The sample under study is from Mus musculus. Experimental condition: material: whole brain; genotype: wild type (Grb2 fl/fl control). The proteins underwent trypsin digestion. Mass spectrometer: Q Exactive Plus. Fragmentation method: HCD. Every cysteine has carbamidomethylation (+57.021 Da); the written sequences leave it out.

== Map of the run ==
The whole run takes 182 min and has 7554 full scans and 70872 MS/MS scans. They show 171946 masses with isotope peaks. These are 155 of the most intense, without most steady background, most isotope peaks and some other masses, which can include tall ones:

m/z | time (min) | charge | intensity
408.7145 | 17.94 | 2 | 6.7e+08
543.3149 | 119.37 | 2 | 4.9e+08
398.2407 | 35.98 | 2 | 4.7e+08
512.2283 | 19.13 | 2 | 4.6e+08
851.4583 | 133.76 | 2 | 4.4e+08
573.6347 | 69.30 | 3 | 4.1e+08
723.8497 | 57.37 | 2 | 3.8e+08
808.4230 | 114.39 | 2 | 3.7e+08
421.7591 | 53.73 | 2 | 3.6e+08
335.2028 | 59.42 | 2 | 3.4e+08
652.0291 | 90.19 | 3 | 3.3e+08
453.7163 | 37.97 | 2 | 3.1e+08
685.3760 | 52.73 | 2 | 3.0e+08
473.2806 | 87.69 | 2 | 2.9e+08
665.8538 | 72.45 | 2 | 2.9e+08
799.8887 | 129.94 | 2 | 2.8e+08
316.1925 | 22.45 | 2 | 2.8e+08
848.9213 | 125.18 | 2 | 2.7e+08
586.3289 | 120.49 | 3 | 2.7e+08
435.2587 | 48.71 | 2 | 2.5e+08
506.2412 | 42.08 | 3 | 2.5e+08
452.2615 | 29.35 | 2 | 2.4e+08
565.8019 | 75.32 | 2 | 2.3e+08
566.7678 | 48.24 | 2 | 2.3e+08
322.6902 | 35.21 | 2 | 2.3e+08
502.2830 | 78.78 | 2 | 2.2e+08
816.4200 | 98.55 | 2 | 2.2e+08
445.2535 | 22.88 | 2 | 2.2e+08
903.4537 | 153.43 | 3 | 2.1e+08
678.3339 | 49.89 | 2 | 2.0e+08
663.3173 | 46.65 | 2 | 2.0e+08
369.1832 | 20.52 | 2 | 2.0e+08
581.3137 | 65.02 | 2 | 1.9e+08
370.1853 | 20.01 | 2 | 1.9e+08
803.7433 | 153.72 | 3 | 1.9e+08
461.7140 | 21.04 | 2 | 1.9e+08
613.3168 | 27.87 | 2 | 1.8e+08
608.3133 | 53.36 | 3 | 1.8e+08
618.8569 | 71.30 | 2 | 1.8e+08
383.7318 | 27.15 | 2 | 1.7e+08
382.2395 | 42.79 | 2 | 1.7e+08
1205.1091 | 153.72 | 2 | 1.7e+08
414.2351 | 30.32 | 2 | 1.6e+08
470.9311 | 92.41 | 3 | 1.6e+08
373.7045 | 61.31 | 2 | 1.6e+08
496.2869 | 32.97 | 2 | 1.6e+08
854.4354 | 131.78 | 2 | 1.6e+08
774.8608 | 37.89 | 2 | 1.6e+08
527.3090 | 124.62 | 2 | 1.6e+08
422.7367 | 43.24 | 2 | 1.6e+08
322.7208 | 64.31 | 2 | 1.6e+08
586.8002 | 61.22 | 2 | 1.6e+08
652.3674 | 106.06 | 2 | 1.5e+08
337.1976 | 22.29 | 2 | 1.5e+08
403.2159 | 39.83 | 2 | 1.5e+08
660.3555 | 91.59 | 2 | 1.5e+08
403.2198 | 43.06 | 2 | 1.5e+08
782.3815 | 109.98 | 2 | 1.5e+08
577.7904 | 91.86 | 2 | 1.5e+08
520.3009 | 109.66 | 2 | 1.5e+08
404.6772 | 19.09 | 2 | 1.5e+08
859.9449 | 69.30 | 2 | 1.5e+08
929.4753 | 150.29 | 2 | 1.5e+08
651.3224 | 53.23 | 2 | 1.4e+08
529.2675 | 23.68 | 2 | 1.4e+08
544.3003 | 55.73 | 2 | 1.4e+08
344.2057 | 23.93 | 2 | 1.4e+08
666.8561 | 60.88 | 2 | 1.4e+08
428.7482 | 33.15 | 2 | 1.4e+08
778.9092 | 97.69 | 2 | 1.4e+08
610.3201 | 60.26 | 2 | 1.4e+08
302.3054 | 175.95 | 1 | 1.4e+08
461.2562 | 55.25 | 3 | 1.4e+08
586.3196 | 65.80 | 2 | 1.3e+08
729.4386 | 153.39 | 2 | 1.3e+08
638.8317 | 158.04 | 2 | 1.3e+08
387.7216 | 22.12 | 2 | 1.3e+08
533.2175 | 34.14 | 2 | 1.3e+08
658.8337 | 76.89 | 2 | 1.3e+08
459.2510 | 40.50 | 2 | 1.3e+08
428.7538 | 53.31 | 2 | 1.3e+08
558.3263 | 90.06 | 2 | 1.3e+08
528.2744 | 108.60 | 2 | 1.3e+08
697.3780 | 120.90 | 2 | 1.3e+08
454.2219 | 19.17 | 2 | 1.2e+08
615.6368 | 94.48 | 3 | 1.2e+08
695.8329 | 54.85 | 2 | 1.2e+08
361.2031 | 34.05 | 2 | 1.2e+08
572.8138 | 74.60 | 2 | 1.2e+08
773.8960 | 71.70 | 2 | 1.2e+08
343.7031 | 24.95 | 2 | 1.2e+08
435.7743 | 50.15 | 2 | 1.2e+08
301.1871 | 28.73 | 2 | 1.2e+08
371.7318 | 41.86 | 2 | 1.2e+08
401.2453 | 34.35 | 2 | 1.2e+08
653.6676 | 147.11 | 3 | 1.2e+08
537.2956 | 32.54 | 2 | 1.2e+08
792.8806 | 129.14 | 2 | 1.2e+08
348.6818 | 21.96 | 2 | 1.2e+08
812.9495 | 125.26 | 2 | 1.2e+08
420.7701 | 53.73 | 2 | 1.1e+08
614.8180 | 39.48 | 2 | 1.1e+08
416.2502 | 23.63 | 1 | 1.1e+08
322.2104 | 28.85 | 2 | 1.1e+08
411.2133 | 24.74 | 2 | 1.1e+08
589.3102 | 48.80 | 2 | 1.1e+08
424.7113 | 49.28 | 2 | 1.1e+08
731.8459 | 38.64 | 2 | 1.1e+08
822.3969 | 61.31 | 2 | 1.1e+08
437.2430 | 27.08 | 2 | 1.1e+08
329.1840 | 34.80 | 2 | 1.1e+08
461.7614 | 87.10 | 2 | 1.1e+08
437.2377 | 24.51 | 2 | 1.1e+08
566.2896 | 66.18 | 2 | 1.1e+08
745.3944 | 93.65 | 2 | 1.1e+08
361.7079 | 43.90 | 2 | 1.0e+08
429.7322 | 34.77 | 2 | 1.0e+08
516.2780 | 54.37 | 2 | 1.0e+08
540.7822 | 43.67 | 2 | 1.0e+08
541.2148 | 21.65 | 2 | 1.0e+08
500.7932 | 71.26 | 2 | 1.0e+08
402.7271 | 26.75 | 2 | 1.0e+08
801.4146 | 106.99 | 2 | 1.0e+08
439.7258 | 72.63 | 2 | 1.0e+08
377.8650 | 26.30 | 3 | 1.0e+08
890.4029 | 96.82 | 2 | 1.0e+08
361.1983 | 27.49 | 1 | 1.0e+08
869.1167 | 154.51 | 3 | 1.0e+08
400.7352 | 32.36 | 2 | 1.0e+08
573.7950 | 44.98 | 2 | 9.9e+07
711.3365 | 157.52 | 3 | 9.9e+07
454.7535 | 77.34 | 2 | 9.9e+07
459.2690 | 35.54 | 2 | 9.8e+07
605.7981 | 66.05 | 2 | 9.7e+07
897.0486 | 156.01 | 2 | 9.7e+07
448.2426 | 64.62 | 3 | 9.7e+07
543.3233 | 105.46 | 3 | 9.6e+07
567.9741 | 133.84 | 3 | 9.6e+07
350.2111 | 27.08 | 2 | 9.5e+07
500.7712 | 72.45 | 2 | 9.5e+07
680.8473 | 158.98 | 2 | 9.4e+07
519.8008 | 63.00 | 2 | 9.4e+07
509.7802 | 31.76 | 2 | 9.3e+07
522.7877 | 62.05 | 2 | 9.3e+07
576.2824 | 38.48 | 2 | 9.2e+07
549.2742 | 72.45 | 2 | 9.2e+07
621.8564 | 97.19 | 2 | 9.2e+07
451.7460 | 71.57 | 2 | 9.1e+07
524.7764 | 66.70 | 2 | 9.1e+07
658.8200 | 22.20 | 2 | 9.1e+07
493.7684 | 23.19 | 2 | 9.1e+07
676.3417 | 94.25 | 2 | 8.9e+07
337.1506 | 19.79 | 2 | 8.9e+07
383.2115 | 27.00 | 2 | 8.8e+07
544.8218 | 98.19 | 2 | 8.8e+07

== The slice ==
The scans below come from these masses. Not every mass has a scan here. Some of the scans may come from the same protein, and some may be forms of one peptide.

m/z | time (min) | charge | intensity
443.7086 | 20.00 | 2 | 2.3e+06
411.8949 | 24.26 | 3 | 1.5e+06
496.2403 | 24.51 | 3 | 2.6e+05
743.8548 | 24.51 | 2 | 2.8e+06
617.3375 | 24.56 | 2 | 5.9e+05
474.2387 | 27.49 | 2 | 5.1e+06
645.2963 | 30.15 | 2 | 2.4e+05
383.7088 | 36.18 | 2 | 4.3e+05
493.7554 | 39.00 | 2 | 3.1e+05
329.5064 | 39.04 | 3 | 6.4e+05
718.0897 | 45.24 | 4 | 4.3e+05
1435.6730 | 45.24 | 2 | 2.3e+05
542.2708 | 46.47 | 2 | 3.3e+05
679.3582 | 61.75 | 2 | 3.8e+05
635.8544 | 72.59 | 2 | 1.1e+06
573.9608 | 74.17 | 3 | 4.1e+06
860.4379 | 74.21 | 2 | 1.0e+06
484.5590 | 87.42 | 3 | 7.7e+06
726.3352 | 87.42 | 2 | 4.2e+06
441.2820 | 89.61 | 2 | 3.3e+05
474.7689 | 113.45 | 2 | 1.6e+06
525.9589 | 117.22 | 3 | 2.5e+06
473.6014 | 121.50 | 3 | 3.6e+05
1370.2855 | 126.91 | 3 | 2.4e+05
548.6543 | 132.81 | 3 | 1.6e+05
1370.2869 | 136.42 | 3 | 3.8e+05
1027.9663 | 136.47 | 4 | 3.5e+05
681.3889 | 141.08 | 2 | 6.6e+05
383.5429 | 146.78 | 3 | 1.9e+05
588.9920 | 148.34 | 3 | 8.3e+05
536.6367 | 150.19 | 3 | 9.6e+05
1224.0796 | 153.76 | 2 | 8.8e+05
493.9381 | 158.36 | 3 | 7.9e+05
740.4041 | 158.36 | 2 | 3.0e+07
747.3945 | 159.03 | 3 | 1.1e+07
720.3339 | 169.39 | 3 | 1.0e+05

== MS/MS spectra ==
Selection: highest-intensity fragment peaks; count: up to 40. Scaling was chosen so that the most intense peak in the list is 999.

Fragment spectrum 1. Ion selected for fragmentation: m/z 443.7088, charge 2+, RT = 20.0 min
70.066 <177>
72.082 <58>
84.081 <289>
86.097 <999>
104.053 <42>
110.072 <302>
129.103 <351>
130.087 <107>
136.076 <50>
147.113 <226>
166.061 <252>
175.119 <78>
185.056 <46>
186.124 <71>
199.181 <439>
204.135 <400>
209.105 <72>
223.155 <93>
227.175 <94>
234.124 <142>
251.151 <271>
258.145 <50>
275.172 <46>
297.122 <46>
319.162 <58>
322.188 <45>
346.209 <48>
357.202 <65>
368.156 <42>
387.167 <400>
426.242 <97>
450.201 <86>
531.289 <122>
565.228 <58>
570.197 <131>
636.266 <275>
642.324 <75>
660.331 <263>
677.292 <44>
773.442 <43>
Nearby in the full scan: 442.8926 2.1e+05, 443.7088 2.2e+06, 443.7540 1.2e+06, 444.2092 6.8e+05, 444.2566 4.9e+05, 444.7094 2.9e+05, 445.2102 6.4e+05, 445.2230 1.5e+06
Top hit: IHADMDGK, probability 99%
Annotated peaks: y1 = 147.113; y2 = 204.135; y3 = 319.162; y4 = 450.201; y5 = 565.228; y6 = 636.266; y7^2+ = 387.167; b2 = 251.151; b3 = 322.188; y1-H2O = 129.103; y1-NH3 = 130.087; y2-H2O = 186.124; a2 = 223.155; int. HA = 209.105; imm(K-NH3) = 84.081; imm(L/I) = 86.097; imm(M) = 104.053; imm(H) = 110.072

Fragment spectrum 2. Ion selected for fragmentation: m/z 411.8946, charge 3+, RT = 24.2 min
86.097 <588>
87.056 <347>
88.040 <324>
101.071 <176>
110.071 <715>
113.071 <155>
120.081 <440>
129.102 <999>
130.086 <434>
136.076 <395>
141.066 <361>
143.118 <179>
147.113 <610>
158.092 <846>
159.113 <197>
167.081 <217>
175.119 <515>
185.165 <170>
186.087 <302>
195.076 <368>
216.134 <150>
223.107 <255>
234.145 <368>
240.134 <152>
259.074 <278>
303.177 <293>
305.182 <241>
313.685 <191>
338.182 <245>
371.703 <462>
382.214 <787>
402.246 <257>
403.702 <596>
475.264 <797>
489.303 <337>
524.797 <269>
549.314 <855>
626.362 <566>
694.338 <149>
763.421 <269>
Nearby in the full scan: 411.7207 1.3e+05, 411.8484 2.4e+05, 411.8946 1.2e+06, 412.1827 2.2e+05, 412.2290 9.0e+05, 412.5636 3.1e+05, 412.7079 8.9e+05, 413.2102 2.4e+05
Top hit: NAVSVHHALASK, probability 99%
Annotated peaks: y1 = 147.113; y2 = 234.145; y3 = 305.182; y5 = 489.303; y6 = 626.362; y6^2+ = 313.685; y7 = 763.421; y7^2+ = 382.214; y9^2+ = 475.264; y10^2+ = 524.797; b2 = 186.087; y1-H2O = 129.102; y1-NH3 = 130.086; y2-H2O = 216.134; a1 = 87.056; a2 = 158.092; imm(L/I) = 86.097; imm(H) = 110.071

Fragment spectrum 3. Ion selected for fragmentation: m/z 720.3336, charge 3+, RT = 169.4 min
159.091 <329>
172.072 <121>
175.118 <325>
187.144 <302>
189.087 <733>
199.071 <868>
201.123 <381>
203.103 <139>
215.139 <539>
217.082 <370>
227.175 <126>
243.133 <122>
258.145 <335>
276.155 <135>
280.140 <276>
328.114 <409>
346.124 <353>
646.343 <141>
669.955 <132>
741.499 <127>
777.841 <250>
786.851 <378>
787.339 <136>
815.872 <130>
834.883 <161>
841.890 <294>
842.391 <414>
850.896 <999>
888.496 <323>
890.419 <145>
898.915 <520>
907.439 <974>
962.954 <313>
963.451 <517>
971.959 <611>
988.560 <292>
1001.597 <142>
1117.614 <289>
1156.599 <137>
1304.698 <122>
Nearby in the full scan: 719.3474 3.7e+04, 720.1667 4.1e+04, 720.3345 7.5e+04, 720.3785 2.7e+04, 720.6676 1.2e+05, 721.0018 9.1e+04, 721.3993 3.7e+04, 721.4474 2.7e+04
Top hit: DTELAEELLQWFLQEEK and a calcium ion in place of two protons (+37.947 Da), position not fixed by the fragments, probability 40%
Annotated peaks: y2 = 276.155; y3^2+ = 203.103; y5 = 646.343; y13^2+ = 850.896; y14^2+ = 907.439; y15^2+ = 971.959; b2 = 217.082; b3 = 346.124; y2-H2O = 258.145; y13-H2O^2+ = 841.890; y15-H2O^2+ = 962.954; y15-NH3^2+ = 963.451; b2-H2O = 199.071; b3-H2O = 328.114; a2 = 189.087; int. EL-CO = 215.139; int. LL = 227.175; int. EL = 243.133; imm(W) = 159.091; y13-H2O^2+ isotope = 842.391

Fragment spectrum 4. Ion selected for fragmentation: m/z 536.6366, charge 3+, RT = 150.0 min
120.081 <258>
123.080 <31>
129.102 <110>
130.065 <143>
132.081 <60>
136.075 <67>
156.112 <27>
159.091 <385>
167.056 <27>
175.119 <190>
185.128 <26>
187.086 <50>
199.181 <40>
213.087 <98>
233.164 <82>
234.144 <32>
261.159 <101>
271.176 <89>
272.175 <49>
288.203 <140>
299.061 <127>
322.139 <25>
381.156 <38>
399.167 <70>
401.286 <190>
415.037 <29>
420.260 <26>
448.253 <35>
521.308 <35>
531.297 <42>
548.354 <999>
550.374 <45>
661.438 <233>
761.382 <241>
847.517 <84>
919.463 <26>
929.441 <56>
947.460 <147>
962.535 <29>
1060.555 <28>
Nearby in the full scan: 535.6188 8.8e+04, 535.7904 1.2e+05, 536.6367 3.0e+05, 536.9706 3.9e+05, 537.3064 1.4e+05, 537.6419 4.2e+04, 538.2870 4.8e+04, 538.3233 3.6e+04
Top hit: KVGYTPDWIFLLR, probability 99%
Annotated peaks: y1 = 175.119; y2 = 288.203; y3 = 401.286; y4 = 548.354; y5 = 661.438; y6 = 847.517; b4 = 448.253; b7 = 761.382; b8 = 947.460; y2-NH3 = 271.176; b5-H2O = 531.297; b8-H2O = 929.441; a4 = 420.260; a8 = 919.463; int. PD = 213.087; int. IF-CO = 233.164; int. IF = 261.159; int. GYT = 322.139; int. PDW = 399.167; imm(F) = 120.081; imm(Y) = 136.075; imm(W) = 159.091

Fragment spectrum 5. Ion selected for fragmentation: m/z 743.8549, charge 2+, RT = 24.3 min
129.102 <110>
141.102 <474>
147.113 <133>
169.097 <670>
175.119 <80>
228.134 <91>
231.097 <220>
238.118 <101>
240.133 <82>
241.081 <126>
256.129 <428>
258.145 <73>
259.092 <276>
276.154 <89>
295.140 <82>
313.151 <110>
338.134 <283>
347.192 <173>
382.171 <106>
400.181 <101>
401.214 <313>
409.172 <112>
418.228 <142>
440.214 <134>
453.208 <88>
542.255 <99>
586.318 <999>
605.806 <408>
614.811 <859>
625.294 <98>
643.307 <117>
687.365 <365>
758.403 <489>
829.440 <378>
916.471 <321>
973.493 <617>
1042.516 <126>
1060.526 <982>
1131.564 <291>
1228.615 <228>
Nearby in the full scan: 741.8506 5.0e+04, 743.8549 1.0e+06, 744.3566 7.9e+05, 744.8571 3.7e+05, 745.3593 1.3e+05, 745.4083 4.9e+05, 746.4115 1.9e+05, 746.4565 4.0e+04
Top hit: EEPASGSAATPAAAEK, probability 99%
Annotated peaks: y1 = 147.113; y2 = 276.154; y3 = 347.192; y4 = 418.228; y6 = 586.318; y7 = 687.365; y8 = 758.403; y9 = 829.440; y10 = 916.471; y11 = 973.493; y12 = 1060.526; y13 = 1131.564; y14 = 1228.615; y14^2+ = 614.811; b2 = 259.092; y1-H2O = 129.102; y2-H2O = 258.145; y12-H2O = 1042.516; y14-H2O^2+ = 605.806; b2-H2O = 241.081; b3-H2O = 338.134; b4-H2O = 409.172; a2 = 231.097; int. PA-CO = 141.102; int. PA = 169.097; int. PAS-H2O = 238.118; int. PAA = 240.133; int. PAS = 256.129; int. PASG = 313.151; int. PASGS = 400.181; int. PAAAE = 440.214

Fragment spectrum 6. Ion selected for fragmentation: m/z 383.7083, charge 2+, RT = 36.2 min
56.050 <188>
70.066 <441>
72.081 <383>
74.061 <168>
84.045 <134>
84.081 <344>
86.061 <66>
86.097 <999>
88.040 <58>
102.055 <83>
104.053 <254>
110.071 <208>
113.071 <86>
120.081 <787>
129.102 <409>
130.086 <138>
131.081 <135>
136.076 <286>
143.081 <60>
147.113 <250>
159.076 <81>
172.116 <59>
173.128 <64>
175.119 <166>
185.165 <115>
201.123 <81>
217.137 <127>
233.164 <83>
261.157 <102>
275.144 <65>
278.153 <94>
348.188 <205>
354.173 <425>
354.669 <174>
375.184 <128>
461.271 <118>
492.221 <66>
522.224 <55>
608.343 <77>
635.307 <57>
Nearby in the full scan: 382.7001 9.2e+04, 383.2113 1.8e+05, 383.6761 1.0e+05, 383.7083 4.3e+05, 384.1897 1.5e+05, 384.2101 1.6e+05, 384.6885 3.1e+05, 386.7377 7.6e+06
Top hit: GTFLSNK, probability 98%
Annotated peaks: y1 = 147.113; y2 = 261.157; y3 = 348.188; y4 = 461.271; y5 = 608.343; b2 = 159.076; y1-H2O = 129.102; y1-NH3 = 130.086; a2 = 131.081; a3 = 278.153; imm(T) = 74.061; imm(K-NH3) = 84.081; imm(L/I) = 86.097; imm(F) = 120.081

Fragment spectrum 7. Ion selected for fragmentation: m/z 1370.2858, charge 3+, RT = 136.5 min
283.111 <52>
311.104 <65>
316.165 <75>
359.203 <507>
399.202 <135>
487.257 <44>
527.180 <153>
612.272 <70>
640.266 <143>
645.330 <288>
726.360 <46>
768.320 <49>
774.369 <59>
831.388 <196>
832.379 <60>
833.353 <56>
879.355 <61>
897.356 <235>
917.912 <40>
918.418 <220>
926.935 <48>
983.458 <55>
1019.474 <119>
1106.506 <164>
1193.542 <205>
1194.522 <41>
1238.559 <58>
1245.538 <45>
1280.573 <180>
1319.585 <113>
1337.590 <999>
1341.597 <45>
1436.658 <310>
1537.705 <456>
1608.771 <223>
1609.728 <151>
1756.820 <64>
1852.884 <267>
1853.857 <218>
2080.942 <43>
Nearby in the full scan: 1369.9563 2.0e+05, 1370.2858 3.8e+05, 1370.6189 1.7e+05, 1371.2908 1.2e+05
Top hit: M(+15.99)YTDIQEPMLNAAQEQFGGNPFATVGSSSTSGEGTQPSR via the M+2 peak, probability 95%
Annotated peaks: y3 = 359.203; y4 = 487.257; y6 = 645.330; y7 = 774.369; y8 = 831.388; y9 = 918.418; y10 = 1019.474; y11 = 1106.506; y12 = 1193.542; y13 = 1280.573; y14 = 1337.590; y15 = 1436.658; y16 = 1537.705; y17 = 1608.771; y19 = 1852.884; y19^2+ = 926.935; y22 = 2080.942; b2 = 311.104; b4 = 527.180; b5 = 640.266; b6 = 768.320; b7 = 897.356; b10 = 1238.559; y14-H2O = 1319.585; b7-H2O = 879.355; a2 = 283.111; a5 = 612.272; int. PFA = 316.165

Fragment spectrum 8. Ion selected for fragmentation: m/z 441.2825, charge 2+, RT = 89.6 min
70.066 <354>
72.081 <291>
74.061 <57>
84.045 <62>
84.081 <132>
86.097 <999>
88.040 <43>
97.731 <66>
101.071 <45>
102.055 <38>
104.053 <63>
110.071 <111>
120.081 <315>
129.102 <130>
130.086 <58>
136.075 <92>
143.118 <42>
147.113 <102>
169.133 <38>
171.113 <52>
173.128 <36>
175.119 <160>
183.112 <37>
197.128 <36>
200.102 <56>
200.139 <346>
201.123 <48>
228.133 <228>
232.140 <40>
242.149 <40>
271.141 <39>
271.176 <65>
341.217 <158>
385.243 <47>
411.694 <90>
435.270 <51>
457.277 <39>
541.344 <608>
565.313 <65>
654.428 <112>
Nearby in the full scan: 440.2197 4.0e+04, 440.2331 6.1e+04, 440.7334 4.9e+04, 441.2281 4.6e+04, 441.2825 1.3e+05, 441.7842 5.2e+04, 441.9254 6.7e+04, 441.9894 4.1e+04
Top hit: none found

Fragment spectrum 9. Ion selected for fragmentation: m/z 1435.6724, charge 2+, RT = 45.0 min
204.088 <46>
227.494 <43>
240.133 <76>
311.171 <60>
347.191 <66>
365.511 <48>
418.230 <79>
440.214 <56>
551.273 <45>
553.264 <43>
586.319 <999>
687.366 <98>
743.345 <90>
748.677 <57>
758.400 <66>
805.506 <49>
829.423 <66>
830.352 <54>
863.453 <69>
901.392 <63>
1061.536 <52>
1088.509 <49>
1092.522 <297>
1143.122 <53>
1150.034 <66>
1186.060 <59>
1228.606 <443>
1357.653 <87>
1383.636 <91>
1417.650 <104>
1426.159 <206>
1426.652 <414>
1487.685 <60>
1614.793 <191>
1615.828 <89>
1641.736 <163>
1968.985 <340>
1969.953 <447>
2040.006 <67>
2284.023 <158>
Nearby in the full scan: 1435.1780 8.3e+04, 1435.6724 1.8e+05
Top hit: EELQAN(+0.98)GSAPAADKEEPASGSAATPAAAEK via the M+1 peak, probability 90%
Annotated peaks: y3 = 347.191; y4 = 418.230; y6 = 586.319; y7 = 687.366; y8 = 758.400; y14 = 1228.606; y15 = 1357.653; y17 = 1614.793; y22 = 2040.006; y24^2+ = 1092.522; y25^2+ = 1150.034; b8 = 830.352; b9 = 901.392; b14 = 1383.636; b16 = 1641.736; b24 = 2284.023; b5-H2O = 553.264; precursor-H2O^2+ = 1426.159; precursor-NH3^2+ = 1426.652; int. APA = 240.133; int. APAA = 311.171; int. PAAAE = 440.214

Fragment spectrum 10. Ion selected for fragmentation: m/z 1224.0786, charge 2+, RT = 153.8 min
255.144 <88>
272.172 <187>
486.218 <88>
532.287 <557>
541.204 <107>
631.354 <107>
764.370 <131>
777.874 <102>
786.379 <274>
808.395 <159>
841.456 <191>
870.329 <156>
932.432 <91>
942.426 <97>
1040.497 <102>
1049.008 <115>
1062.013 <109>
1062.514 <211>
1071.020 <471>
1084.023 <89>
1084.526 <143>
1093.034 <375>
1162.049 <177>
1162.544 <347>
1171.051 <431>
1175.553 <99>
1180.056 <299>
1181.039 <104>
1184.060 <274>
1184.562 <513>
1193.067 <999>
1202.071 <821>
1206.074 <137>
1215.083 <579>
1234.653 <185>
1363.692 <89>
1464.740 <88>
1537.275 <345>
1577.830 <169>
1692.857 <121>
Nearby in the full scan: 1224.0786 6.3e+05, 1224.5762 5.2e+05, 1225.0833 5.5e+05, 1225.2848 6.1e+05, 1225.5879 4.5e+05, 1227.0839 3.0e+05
Top hit: FDGALNVDLTEFQTNLVPYPR, carrying a calcium ion in place of two protons (+37.947 Da) at an undetermined site, probability 40%
Annotated peaks: y2 = 272.172; y4 = 532.287; y5 = 631.354; y10 = 1234.653; y11 = 1363.692; y12 = 1464.740; y13 = 1577.830; y19^2+ = 1093.034; b8 = 870.329; y2-NH3 = 255.144; y7-NH3 = 841.456; y19-H2O^2+ = 1084.023; y19-NH3^2+ = 1084.526; precursor-H2O^2+ = 1215.083

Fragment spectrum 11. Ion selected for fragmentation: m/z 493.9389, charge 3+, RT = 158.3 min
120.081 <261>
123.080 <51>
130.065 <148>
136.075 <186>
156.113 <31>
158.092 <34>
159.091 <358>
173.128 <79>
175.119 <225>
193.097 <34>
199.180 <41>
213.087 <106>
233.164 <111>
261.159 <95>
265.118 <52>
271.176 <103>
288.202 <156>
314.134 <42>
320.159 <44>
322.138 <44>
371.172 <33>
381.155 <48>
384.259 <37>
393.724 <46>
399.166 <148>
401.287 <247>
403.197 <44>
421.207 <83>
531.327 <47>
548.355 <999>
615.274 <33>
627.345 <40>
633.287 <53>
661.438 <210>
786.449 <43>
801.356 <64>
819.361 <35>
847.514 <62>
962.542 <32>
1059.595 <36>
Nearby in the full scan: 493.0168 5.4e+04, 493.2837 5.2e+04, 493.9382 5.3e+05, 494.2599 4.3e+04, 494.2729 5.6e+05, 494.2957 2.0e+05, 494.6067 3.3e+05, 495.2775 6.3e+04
Compared with scan 4, the neutral mass is about 128.09 Da lighter. Recurring here: that scan's y1, y2, y3, y4, y5 and y6. Moved by the same mass: scan 4's b4 to 320.159 (b3 here), b7 to 633.287 (b6 here), b8 to 819.361 (b7 here).
Top hit: VGYTPDWIFLLR, probability 99%
Annotated peaks: y1 = 175.119; y2 = 288.202; y3 = 401.287; y4 = 548.355; y5 = 661.438; y6 = 847.514; y7 = 962.542; y8 = 1059.595; b3 = 320.159; b4 = 421.207; b6 = 633.287; b7 = 819.361; y1-NH3 = 158.092; y2-NH3 = 271.176; y3-NH3 = 384.259; y4-NH3 = 531.327; b4-H2O = 403.197; b6-H2O = 615.274; b7-H2O = 801.356; int. PD = 213.087; int. IF-CO = 233.164; int. IF = 261.159; int. YT = 265.118; int. TPD = 314.134; int. GYT = 322.138; int. PDW = 399.166; imm(F) = 120.081; imm(Y) = 136.075; imm(W) = 159.091

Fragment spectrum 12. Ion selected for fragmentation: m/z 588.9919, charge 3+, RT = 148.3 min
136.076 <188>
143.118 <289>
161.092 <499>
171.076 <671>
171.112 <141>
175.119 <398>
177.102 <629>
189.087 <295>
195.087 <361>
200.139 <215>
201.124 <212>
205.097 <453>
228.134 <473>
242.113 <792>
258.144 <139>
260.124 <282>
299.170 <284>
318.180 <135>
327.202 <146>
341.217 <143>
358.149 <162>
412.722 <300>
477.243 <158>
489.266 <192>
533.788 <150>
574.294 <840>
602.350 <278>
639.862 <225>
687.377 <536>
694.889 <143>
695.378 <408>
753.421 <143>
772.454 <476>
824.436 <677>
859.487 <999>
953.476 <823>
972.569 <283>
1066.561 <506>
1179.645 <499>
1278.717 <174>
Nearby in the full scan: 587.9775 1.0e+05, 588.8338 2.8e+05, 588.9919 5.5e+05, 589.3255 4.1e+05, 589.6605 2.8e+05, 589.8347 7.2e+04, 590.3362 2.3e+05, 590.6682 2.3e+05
Top hit: TSAVQVLIEHIGNLDR, probability 99%
Annotated peaks: y1 = 175.119; y5 = 574.294; y6 = 687.377; y7 = 824.436; y7^2+ = 412.722; y8 = 953.476; y8^2+ = 477.243; y9 = 1066.561; y9^2+ = 533.788; y10 = 1179.645; y11 = 1278.717; y11^2+ = 639.862; y13^2+ = 753.421; b2 = 189.087; b3 = 260.124; y12-H2O^2+ = 694.889; y12-NH3^2+ = 695.378; b2-H2O = 171.076; b3-H2O = 242.113; a2 = 161.092; int. AV-CO = 143.118; int. AV = 171.112; int. VQ-CO = 200.139; int. VQ = 228.134; int. SAV = 258.144; int. AVQ = 299.170; int. VQV = 327.202; int. QVL = 341.217

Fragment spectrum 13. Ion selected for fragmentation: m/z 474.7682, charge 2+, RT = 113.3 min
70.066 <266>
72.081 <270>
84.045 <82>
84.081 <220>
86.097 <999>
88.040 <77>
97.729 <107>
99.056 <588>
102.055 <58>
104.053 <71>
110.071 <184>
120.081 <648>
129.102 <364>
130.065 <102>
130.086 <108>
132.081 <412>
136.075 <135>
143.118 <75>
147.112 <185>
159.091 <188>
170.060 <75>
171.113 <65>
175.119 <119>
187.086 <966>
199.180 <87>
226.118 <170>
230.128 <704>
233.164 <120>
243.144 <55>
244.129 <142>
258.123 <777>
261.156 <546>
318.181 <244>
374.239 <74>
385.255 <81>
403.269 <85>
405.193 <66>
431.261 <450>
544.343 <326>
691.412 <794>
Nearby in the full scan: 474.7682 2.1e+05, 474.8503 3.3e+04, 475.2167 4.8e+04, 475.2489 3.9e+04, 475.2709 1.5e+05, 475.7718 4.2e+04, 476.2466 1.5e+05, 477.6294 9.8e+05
Top hit: AWFLGLNK, probability 99%
Annotated peaks: y1 = 147.112; y2 = 261.156; y3 = 374.239; y4 = 431.261; y5 = 544.343; y6 = 691.412; b2 = 258.123; b3 = 405.193; y1-H2O = 129.102; y1-NH3 = 130.086; y2-H2O = 243.144; y2-NH3 = 244.129; a2 = 230.128; int. LG-CO = 143.118; int. LG = 171.113; int. FLG = 318.181; imm(K-NH3) = 84.081; imm(L/I) = 86.097; imm(F) = 120.081; imm(W) = 159.091

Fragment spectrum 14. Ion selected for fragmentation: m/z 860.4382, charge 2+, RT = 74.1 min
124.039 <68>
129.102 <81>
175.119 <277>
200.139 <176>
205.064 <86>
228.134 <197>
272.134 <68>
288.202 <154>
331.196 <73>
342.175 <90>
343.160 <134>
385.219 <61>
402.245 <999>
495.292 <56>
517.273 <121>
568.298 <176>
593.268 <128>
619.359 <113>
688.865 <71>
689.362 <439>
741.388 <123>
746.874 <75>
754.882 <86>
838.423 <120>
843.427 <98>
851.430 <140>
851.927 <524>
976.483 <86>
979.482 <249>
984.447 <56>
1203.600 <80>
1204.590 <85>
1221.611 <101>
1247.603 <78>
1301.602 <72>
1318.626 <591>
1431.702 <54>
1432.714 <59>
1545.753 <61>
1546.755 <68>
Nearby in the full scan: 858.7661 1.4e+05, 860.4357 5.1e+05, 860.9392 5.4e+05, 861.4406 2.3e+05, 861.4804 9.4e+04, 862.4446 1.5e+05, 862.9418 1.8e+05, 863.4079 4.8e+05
Top hit: NLDIERPTYTN(+0.98)LNR, probability 99%
Annotated peaks: y1 = 175.119; y3 = 402.245; y4 = 517.273; y8 = 979.482; y9^2+ = 568.298; y11^2+ = 689.362; y12^2+ = 746.874; b2 = 228.134; b3 = 343.160; b6 = 741.388; b10 = 1203.600; b11 = 1318.626; b12 = 1431.702; b13 = 1545.753; y2-NH3 = 272.134; y3-NH3 = 385.219; y10-NH3 = 1247.603; b11-NH3 = 1301.602; a2 = 200.139; precursor-H2O^2+ = 851.430; precursor-NH3^2+ = 851.927; b12 isotope = 1432.714; b13 isotope = 1546.755

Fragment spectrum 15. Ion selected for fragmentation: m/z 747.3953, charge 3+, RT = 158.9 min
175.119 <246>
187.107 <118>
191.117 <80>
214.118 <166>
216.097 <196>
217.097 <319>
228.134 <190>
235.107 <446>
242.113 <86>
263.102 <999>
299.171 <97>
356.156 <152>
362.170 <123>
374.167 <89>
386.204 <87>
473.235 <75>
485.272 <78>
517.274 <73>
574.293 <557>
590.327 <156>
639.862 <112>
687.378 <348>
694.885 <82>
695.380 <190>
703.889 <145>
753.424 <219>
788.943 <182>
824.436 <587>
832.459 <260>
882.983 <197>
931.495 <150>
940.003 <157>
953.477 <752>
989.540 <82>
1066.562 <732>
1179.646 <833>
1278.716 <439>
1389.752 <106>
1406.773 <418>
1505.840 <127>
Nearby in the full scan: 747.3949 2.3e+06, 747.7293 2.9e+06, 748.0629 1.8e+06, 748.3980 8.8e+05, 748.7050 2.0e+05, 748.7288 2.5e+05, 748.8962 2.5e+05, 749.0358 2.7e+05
Compared with scan 12, this peptide measures about 475.21 Da heavier. Shared peaks include scan 12's y6, y7, y8, y9, y10, y11, y11^2+ and y13^2+.
Top hit: FDVNTSAVQVLIEHIGNLDR, probability 99%
Annotated peaks: y1 = 175.119; y4 = 517.274; y5 = 574.293; y6 = 687.378; y7 = 824.436; y8 = 953.477; y9 = 1066.562; y10 = 1179.646; y10^2+ = 590.327; y11 = 1278.716; y11^2+ = 639.862; y12 = 1406.773; y12^2+ = 703.889; y13 = 1505.840; y13^2+ = 753.424; y14^2+ = 788.943; y15^2+ = 832.459; y16^2+ = 882.983; y17^2+ = 940.003; y18^2+ = 989.540; b2 = 263.102; b3 = 362.170; y3-NH3 = 386.204; y12-NH3 = 1389.752; y12-H2O^2+ = 694.885; y12-NH3^2+ = 695.380; y17-NH3^2+ = 931.495; a2 = 235.107; int. VN = 214.118; int. NT = 216.097; int. VQ = 228.134; int. AVQ = 299.171; int. NTSA = 374.167

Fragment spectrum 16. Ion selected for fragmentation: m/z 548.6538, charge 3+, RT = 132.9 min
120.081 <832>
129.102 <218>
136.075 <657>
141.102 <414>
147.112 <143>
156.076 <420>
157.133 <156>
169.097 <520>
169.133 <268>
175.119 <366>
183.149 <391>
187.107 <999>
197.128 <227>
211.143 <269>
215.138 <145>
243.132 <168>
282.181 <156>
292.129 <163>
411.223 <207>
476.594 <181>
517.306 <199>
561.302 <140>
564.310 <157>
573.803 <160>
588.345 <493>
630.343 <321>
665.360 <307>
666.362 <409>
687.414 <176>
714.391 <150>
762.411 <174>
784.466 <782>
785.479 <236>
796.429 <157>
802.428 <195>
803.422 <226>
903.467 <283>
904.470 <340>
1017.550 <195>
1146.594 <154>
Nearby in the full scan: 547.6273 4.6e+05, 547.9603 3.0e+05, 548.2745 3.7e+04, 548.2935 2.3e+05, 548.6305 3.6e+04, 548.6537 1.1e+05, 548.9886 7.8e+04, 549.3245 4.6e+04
Top hit: AGYVGLVTVPVATLAGR, probability 90%
Annotated peaks: y1 = 175.119; y5 = 517.306; y6 = 588.345; y7 = 687.414; y8 = 784.466; b3 = 292.129; b6 = 561.302; imm(Y) = 136.075

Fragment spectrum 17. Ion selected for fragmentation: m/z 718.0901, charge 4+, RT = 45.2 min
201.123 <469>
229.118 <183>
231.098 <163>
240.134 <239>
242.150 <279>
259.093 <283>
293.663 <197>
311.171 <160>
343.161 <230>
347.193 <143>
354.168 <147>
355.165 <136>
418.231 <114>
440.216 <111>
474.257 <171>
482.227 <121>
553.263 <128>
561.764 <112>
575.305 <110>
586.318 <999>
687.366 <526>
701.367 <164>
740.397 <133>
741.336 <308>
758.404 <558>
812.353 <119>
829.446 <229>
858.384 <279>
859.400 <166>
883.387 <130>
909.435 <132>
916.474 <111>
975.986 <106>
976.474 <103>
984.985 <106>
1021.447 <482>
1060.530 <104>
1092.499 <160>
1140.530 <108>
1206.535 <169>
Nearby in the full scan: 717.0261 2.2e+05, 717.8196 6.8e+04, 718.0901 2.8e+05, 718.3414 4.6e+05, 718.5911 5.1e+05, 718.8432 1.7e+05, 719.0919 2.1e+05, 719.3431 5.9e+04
Against scan 5, this peptide measures about 1382.64 Da heavier. Shared peaks include scan 5's y3, y4, y6, y7, y8, y9, y10 and y12.
Top hit: EELQAN(+0.98)GSAPAADKEEPASGSAATPAAAEK, probability 80%
Annotated peaks: y3 = 347.193; y4 = 418.231; y6 = 586.318; y6^2+ = 293.663; y7 = 687.366; y8 = 758.404; y9 = 829.446; y10 = 916.474; y12 = 1060.530; y21^2+ = 984.985; b2 = 259.093; b12 = 1140.530; y8-H2O = 740.397; y21-H2O^2+ = 975.986; y21-NH3^2+ = 976.474; b3-H2O = 354.168; b4-H2O = 482.227; b5-H2O = 553.263; b8-H2O = 812.353; b9-H2O = 883.387; a2 = 231.098; int. APA = 240.134; int. LQ = 242.150; int. APAA = 311.171; int. AAAE = 343.161; int. PAAAE = 440.216

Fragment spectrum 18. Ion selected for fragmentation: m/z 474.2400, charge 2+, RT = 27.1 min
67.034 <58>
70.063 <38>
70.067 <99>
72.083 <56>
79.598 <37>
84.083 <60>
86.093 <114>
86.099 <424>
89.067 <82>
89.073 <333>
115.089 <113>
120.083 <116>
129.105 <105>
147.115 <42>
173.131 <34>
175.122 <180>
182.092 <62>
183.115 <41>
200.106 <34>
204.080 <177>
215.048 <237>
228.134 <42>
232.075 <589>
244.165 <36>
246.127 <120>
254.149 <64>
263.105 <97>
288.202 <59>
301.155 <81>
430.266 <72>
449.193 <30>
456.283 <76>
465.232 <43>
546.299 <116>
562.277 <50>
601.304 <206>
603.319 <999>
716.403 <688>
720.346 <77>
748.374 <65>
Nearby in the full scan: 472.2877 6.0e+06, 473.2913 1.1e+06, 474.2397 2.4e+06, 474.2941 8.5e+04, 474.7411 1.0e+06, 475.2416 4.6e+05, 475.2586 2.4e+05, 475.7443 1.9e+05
Top hit: LNSALCNR, probability 70%
Annotated peaks: y1 = 175.122; y3 = 449.193; y4 = 562.277; y6 = 720.346; b2 = 228.134; precursor-H2O^2+ = 465.232

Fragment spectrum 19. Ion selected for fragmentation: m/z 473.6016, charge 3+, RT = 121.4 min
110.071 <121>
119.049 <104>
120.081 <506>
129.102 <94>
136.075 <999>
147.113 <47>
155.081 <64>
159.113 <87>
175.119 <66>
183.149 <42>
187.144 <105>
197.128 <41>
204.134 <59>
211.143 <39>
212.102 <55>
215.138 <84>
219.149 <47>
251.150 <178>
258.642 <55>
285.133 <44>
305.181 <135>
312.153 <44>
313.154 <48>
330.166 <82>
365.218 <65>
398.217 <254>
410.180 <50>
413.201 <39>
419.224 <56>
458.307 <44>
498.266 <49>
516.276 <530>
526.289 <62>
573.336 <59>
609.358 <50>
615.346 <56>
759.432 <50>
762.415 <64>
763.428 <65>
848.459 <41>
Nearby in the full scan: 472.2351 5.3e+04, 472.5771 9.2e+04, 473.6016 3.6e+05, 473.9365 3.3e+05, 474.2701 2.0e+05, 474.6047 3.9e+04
Top hit: LTLDTIFVPNTGK, probability 98%
Annotated peaks: y1 = 147.113; y2 = 204.134; y3 = 305.181; y4 = 419.224; y5 = 516.276; y5^2+ = 258.642; y6 = 615.346; y7 = 762.415; b2 = 215.138; y1-H2O = 129.102; y5-H2O = 498.266; b2-H2O = 197.128; b5-H2O = 526.289; a2 = 187.144; int. TLD-H2O = 312.153; int. TLD = 330.166; imm(F) = 120.081

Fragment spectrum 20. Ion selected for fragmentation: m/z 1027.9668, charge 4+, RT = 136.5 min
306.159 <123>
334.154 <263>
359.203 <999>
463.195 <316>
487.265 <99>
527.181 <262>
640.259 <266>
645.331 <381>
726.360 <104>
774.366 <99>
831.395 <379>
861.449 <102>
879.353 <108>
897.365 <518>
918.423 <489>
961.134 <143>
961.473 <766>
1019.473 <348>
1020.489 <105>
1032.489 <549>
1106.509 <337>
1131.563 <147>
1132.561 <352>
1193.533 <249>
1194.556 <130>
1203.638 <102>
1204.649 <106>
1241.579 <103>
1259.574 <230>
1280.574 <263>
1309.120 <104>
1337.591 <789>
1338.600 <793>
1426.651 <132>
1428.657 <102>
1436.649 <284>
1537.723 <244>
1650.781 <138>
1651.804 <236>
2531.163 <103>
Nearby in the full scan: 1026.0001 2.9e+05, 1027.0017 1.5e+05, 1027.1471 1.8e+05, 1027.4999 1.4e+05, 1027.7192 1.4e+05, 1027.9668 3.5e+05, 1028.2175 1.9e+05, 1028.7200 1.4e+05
Top hit: M(+15.99)YTDIQEPMLNAAQEQFGGNPFATVGSSSTSGEGTQPSR via the M+2 peak, probability 85%
Annotated peaks: y3 = 359.203; y4 = 487.265; y6 = 645.331; y7 = 774.366; y8 = 831.395; y9 = 918.423; y10 = 1019.473; y11 = 1106.509; y12 = 1193.533; y13 = 1280.574; y14 = 1337.591; y15 = 1436.649; y16 = 1537.723; b4 = 527.181; b5 = 640.259; b7 = 897.365; y29-NH3^2+ = 1426.651; b7-H2O = 879.353; y14 isotope = 1338.600

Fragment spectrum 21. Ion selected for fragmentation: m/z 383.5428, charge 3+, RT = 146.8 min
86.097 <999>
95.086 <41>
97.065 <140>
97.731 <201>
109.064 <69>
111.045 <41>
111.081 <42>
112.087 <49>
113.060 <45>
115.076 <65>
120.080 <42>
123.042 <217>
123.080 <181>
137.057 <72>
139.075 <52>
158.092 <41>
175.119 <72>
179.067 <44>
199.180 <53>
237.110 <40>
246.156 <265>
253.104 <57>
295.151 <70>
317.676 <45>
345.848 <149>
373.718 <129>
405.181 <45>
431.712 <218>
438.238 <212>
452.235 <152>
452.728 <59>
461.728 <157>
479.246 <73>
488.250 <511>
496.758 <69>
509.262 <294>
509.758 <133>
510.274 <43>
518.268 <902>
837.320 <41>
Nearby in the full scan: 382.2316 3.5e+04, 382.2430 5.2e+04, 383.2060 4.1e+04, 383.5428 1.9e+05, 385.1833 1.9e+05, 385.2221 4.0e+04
Top hit: LLLPWLEAR with a calcium ion in place of two protons (+37.947 Da); the site is not settled, probability 90%
Annotated peaks: y1 = 175.119; y2 = 246.156; y6^2+ = 405.181; y7^2+ = 461.728; y8^2+ = 518.268; y8^3+ = 345.848; y1-NH3 = 158.092; y8-H2O^2+ = 509.262; y8-NH3^2+ = 509.758; a2 = 199.180; imm(L/I) = 86.097; imm(R-NH3) = 112.087

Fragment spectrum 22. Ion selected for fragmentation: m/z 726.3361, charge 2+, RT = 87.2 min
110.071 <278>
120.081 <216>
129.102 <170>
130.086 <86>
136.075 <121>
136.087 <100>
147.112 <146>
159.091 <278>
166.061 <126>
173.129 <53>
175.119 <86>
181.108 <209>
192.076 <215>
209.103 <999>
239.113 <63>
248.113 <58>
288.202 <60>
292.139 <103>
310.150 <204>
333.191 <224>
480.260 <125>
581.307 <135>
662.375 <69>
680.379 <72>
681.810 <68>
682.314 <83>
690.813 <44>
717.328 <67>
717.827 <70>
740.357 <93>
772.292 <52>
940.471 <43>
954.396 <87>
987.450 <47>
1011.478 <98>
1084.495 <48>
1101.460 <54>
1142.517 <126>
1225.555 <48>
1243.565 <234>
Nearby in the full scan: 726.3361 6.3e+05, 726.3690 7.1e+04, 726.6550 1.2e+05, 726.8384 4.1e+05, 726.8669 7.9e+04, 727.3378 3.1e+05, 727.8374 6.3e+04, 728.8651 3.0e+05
Top hit: AHTMTDDVTFWK, probability 99%
Annotated peaks: y1 = 147.112; y2 = 333.191; y3 = 480.260; y4 = 581.307; y5 = 680.379; y8 = 1011.478; y9 = 1142.517; y10 = 1243.565; y11^2+ = 690.813; b2 = 209.103; b3 = 310.150; b7 = 772.292; y1-H2O = 129.102; y1-NH3 = 130.086; y10-H2O = 1225.555; y11-H2O^2+ = 681.810; b3-H2O = 292.139; b9-H2O = 954.396; b10-H2O = 1101.460; a2 = 181.108; precursor-H2O^2+ = 717.328; precursor-NH3^2+ = 717.827; int. HT = 239.113; imm(H) = 110.071; imm(F) = 120.081; imm(W) = 159.091; y11-H2O^2+ isotope = 682.314

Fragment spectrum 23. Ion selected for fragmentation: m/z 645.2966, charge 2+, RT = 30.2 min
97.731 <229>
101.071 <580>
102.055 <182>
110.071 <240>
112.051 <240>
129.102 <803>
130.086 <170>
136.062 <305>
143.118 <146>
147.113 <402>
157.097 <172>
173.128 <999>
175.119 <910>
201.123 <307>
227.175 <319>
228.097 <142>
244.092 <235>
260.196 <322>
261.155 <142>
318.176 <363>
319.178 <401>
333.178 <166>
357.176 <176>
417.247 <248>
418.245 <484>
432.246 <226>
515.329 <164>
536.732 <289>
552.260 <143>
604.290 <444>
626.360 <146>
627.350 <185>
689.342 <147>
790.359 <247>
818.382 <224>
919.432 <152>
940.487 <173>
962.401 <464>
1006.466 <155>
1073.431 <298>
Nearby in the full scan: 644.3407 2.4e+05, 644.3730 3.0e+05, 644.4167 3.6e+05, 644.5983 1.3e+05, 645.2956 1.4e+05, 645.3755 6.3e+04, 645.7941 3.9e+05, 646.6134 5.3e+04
Top hit: EGPSTEDIQGEK, probability 90%
Annotated peaks: y1 = 147.113; y3 = 333.178; y6 = 689.342; y7 = 818.382; y8 = 919.432; y9 = 1006.466; y10^2+ = 552.260; y1-H2O = 129.102; y1-NH3 = 130.086; a1 = 102.055; imm(Q) = 101.071
Probable co-eluting peptide: SIQGDGEGDGDLK (2+), giving b2 = 201.123; y2 = 260.196; y4 = 432.246; y6 = 604.290; y8 = 790.359; y10 = 962.401

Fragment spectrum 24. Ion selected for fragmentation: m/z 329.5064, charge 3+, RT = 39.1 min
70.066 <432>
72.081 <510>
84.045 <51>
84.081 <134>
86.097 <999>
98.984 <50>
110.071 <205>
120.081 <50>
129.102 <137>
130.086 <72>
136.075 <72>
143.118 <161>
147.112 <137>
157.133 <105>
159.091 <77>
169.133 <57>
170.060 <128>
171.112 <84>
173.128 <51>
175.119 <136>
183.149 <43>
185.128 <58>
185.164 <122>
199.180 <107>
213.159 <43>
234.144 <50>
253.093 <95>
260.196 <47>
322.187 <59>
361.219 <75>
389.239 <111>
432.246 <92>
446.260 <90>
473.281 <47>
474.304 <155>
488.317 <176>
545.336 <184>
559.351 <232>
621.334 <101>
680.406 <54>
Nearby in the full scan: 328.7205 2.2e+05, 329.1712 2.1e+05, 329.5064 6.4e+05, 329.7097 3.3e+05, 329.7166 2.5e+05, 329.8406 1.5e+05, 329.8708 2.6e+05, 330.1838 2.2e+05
Top hit: LDHAEVFR, probability 90%
Annotated peaks: y1 = 175.119; y2 = 322.187; y5 = 621.334; imm(V) = 72.081; imm(E-H2O) = 84.045; imm(L/I) = 86.097; imm(H) = 110.071; imm(F) = 120.081

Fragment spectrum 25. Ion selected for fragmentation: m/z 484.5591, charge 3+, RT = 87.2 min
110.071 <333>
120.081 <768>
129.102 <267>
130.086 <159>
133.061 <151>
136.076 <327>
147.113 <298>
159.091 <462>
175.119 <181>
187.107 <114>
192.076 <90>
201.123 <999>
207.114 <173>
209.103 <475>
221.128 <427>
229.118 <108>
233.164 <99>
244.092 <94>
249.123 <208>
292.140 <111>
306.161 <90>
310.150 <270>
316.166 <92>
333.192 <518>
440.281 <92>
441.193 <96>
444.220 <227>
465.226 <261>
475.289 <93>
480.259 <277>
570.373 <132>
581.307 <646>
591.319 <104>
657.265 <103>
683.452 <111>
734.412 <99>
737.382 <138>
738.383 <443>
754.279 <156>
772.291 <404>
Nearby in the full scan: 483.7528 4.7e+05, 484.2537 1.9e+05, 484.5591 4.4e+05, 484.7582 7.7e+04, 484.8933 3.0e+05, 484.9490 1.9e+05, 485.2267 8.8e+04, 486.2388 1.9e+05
Same neutral mass as scan 22, at another charge and at about the same time. Shared peaks include scan 22's b2, b3, b7, y1, y2, y3 and y4.
Top hit: AHTMTDDVTFWK, probability 99%
Annotated peaks: y1 = 147.113; y2 = 333.192; y3 = 480.259; y4 = 581.307; b2 = 209.103; b3 = 310.150; b4 = 441.193; b6 = 657.265; b7 = 772.291; y1-H2O = 129.102; y1-NH3 = 130.086; y2-NH3 = 316.166; b3-H2O = 292.140; b7-H2O = 754.279; int. VT = 201.123; int. TF-CO = 221.128; int. TF = 249.123; imm(H) = 110.071; imm(F) = 120.081; imm(W) = 159.091

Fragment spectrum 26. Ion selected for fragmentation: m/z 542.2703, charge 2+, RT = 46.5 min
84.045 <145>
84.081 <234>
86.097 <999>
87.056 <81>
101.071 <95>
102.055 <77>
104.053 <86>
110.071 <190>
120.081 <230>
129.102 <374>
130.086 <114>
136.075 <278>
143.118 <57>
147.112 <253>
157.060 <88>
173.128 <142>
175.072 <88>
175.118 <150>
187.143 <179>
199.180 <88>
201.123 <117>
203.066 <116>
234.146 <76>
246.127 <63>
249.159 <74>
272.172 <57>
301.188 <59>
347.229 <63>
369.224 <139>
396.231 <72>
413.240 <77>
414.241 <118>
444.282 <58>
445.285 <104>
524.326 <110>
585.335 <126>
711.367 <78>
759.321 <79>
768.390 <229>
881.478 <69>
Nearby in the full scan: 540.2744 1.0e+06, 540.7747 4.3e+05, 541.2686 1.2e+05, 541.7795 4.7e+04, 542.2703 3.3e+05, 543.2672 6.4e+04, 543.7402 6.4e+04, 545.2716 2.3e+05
Top hit: SDLGYNSLSK, probability 99%
Annotated peaks: y1 = 147.112; y2 = 234.146; y3 = 347.229; y6 = 711.367; y7 = 768.390; y8 = 881.478; b2 = 203.066; y1-H2O = 129.102; y1-NH3 = 130.086; a2 = 175.072; int. SL-CO = 173.128; int. SL = 201.123; imm(K-NH3) = 84.081; imm(L/I) = 86.097; imm(N) = 87.056; imm(Y) = 136.075

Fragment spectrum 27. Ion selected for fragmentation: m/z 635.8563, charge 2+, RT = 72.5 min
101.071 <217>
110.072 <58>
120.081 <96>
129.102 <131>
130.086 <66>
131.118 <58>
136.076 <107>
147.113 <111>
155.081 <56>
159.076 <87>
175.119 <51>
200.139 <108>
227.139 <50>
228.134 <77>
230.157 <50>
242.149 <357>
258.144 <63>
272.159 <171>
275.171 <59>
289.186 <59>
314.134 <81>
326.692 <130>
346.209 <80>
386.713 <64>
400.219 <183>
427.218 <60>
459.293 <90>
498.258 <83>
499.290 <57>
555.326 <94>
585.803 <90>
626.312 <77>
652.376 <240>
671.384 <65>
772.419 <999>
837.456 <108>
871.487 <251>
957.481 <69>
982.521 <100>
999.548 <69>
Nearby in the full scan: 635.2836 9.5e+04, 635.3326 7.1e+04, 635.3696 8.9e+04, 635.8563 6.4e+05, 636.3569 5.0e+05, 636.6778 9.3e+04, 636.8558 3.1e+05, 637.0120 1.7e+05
Top hit: SAIQVPTDLAQK, probability 99%
Annotated peaks: y1 = 147.113; y2 = 275.171; y3 = 346.209; y4 = 459.293; y7 = 772.419; y7^2+ = 386.713; y8 = 871.487; y9 = 999.548; b2 = 159.076; b3 = 272.159; b4 = 400.219; b5 = 499.290; y1-H2O = 129.102; y1-NH3 = 130.086; y2-NH3 = 258.144; y9-NH3 = 982.521; int. QV-CO = 200.139; int. QV = 228.134; int. IQ = 242.149; int. PTD = 314.134; int. PTDL = 427.218; int. PTDLA = 498.258; int. PTDLAQ = 626.312; imm(Q) = 101.071

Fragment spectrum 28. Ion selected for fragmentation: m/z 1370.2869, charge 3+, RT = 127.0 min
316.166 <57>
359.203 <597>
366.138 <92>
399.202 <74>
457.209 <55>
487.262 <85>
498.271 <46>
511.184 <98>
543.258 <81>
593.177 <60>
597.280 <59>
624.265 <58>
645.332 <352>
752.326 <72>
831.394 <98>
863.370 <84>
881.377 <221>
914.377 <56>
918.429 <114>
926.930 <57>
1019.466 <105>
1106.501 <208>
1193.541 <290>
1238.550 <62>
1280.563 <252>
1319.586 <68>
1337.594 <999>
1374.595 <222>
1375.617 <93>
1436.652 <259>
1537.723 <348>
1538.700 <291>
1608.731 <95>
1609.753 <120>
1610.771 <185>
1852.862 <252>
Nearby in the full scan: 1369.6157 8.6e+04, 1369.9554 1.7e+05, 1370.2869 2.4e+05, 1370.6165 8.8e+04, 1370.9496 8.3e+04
Top hit: MYTDIQEPM(+15.99)LNAAQEQFGGNPFATVGSSSTSGEGTQPSR via the M+2 peak, probability 95%
Annotated peaks: y3 = 359.203; y4 = 487.262; y6 = 645.332; y8 = 831.394; y9 = 918.429; y10 = 1019.466; y11 = 1106.501; y12 = 1193.541; y12^2+ = 597.280; y13 = 1280.563; y14 = 1337.594; y15 = 1436.652; y16 = 1537.723; y17 = 1608.731; y19 = 1852.862; y19^2+ = 926.930; b4 = 511.184; b5 = 624.265; b6 = 752.326; b7 = 881.377; b10 = 1238.550; y14-H2O = 1319.586; b7-H2O = 863.370; int. PFA = 316.166; int. PM(+15.99)LNA = 543.258

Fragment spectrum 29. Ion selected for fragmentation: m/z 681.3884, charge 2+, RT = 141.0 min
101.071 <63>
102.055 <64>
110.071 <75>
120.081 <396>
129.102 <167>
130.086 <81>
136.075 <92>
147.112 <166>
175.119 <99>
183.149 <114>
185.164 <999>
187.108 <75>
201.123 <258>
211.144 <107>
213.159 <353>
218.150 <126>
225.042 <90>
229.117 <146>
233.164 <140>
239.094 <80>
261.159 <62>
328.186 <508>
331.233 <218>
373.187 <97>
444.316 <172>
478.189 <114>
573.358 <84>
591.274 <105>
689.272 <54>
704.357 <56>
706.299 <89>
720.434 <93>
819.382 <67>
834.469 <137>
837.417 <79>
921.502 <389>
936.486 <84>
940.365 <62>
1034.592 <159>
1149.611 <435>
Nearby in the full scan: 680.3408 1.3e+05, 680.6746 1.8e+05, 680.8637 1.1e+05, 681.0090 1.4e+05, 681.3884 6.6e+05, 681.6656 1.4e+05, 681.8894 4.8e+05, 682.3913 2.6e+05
Top hit: VLDLSNFEILAK, probability 99%
Annotated peaks: y1 = 147.112; y2 = 218.150; y3 = 331.233; y4 = 444.316; y5 = 573.358; y6 = 720.434; y7 = 834.469; y8 = 921.502; y9 = 1034.592; y10 = 1149.611; b2 = 213.159; b3 = 328.186; y1-H2O = 129.102; y1-NH3 = 130.086; y2-NH3 = 201.123; a2 = 185.164; int. LD = 229.117; int. SNFE = 478.189; imm(E) = 102.055; imm(F) = 120.081

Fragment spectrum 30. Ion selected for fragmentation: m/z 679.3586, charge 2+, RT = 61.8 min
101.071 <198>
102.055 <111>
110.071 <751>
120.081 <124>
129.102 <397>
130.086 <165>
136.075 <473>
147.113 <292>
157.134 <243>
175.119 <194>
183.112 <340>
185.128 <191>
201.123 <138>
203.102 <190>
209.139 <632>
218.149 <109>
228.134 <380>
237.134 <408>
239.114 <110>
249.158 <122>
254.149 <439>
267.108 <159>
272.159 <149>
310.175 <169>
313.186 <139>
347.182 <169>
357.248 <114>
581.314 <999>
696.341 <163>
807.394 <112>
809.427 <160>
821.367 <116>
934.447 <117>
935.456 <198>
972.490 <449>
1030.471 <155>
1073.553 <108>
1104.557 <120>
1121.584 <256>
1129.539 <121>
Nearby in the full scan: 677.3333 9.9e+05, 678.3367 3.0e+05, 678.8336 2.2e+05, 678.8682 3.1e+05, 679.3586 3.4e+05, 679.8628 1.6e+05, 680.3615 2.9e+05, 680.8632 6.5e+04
Top hit: HVQELAEQLYK, probability 99%
Annotated peaks: y1 = 147.113; y2 = 310.175; y9 = 1121.584; b2 = 237.134; b7 = 807.394; b8 = 935.456; y1-H2O = 129.102; y1-NH3 = 130.086; y9-NH3 = 1104.557; b3-H2O = 347.182; a2 = 209.139; imm(Q) = 101.071; imm(E) = 102.055; imm(H) = 110.071; imm(Y) = 136.075

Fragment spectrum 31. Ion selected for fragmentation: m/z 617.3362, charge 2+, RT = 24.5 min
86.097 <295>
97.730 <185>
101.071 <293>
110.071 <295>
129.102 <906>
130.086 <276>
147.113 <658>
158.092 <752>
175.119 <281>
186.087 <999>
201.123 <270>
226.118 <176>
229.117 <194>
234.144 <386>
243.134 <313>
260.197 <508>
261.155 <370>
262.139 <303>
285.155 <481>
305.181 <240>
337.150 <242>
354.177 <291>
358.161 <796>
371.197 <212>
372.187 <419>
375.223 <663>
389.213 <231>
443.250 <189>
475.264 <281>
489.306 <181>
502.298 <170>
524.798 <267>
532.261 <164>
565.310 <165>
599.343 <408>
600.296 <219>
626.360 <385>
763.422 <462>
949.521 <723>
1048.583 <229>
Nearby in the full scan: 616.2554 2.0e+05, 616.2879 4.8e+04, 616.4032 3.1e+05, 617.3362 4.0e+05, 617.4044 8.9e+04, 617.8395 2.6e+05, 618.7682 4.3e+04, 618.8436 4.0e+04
The same neutral mass as scan 2, at another charge and at about the same time. The peaks in common include that scan's y1, y2, y3, y5, y6, y7, y9^2+ and y10^2+.
Top hit: NAVSVHHALASK, probability 99%
Annotated peaks: y1 = 147.113; y2 = 234.144; y3 = 305.181; y5 = 489.306; y6 = 626.360; y7 = 763.422; y9 = 949.521; y9^2+ = 475.264; y10 = 1048.583; y10^2+ = 524.798; b2 = 186.087; b3 = 285.155; b4 = 372.187; y1-H2O = 129.102; y1-NH3 = 130.086; b4-H2O = 354.177; a2 = 158.092; imm(L/I) = 86.097; imm(H) = 110.071

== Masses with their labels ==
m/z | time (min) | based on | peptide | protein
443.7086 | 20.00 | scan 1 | IHADMDGK | Psd3
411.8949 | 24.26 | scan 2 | NAVSVHHALASK | Psd3
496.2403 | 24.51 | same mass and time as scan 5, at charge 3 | EEPASGSAATPAAAEK | Marcks
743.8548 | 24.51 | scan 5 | EEPASGSAATPAAAEK | Marcks
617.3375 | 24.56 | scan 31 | NAVSVHHALASK | Psd3
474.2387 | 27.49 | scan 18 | LNSALCNR (uncertain) | Birc6, if the peptide is right
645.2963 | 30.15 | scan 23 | EGPSTEDIQGEK | Dennd4a
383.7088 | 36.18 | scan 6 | GTFLSNK | Ipcef1
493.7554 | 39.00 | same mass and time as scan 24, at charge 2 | LDHAEVFR | Sbf1
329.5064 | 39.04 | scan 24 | LDHAEVFR | Sbf1
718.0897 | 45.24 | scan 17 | EELQAN(+0.98)GSAPAADKEEPASGSAATPAAAEK (uncertain) | Marcks, if the peptide is right
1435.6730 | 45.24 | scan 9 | EELQAN(+0.98)GSAPAADKEEPASGSAATPAAAEK via the M+1 peak | Marcks
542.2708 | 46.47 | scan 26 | SDLGYNSLSK | Dennd4a
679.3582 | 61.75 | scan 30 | HVQELAEQLYK | Sbf1
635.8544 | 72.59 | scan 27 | SAIQVPTDLAQK | Rab33b
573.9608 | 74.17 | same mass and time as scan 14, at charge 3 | NLDIERPTYTN(+0.98)LNR | Tuba1a (or a close relative)
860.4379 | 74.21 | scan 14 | NLDIERPTYTN(+0.98)LNR | Tuba1a (or a close relative)
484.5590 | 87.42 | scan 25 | AHTMTDDVTFWK | Cltc
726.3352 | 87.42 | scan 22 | AHTMTDDVTFWK | Cltc
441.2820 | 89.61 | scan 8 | unknown | -
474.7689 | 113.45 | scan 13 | AWFLGLNK | Fgf14 (or a close relative)
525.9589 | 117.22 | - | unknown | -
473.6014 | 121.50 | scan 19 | LTLDTIFVPNTGK | Vdac3
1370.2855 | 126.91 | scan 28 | MYTDIQEPM(+15.99)LNAAQEQFGGNPFATVGSSSTSGEGTQPSR via the M+2 peak | Ubqln2
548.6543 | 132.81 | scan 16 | AGYVGLVTVPVATLAGR | Syngap1
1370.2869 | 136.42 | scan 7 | M(+15.99)YTDIQEPMLNAAQEQFGGNPFATVGSSSTSGEGTQPSR via the M+2 peak | Ubqln2
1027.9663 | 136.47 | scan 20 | M(+15.99)YTDIQEPMLNAAQEQFGGNPFATVGSSSTSGEGTQPSR via the M+2 peak | Ubqln2
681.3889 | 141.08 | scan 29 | VLDLSNFEILAK | Birc6
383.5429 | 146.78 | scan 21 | LLLPWLEAR plus a calcium ion in place of two protons (+37.947 Da), site not determined | Cltc
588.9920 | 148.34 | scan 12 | TSAVQVLIEHIGNLDR | Cltc
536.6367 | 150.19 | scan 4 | KVGYTPDWIFLLR | Cltc
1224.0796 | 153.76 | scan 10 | FDGALNVDLTEFQTNLVPYPR plus a calcium ion in place of two protons (+37.947 Da), site not determined (only a guess) | Tuba1a (or a close relative), if the peptide is right
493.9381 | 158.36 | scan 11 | VGYTPDWIFLLR | Cltc
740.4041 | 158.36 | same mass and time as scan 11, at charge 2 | VGYTPDWIFLLR | Cltc
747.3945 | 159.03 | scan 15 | FDVNTSAVQVLIEHIGNLDR | Cltc
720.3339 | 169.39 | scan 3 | DTELAEELLQWFLQEEK and a calcium ion in place of two protons (+37.947 Da), position not fixed by the fragments (only a guess) | Cltc, if the peptide is right

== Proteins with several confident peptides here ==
- Scans 1, 2 and 31: 2 peptides of PH and SEC7 domain-containing protein 3 (Psd3, Q2PFD7). These scans cover residues 785-792 and 833-844 of its 1037 residues.
- Scans 4, 11, 12, 15, 21, 22 and 25: 6 peptides of Clathrin heavy chain 1 (Cltc, Q68FD5). These scans cover residues 101-112, 507-519, 857-865 and 1075-1094 of its 1675 residues. Scan 3 may belong here too.
- Scans 5 and 9: 2 peptides of Myristoylated alanine-rich C-kinase substrate (Marcks, P26645). These scans cover residues 56-85 of its 309 residues. Scan 17 may belong here too.
- Scans 23 and 26: 2 peptides of DENN domain containing 4A (Dennd4a, E9Q8V6). These scans cover residues 905-914 and 920-931 of its 1869 residues.
- Scans 24 and 30: 2 peptides of Myotubularin-related protein 5 (Sbf1, Q6ZPE2). These scans cover residues 139-146 and 466-476 of its 1867 residues.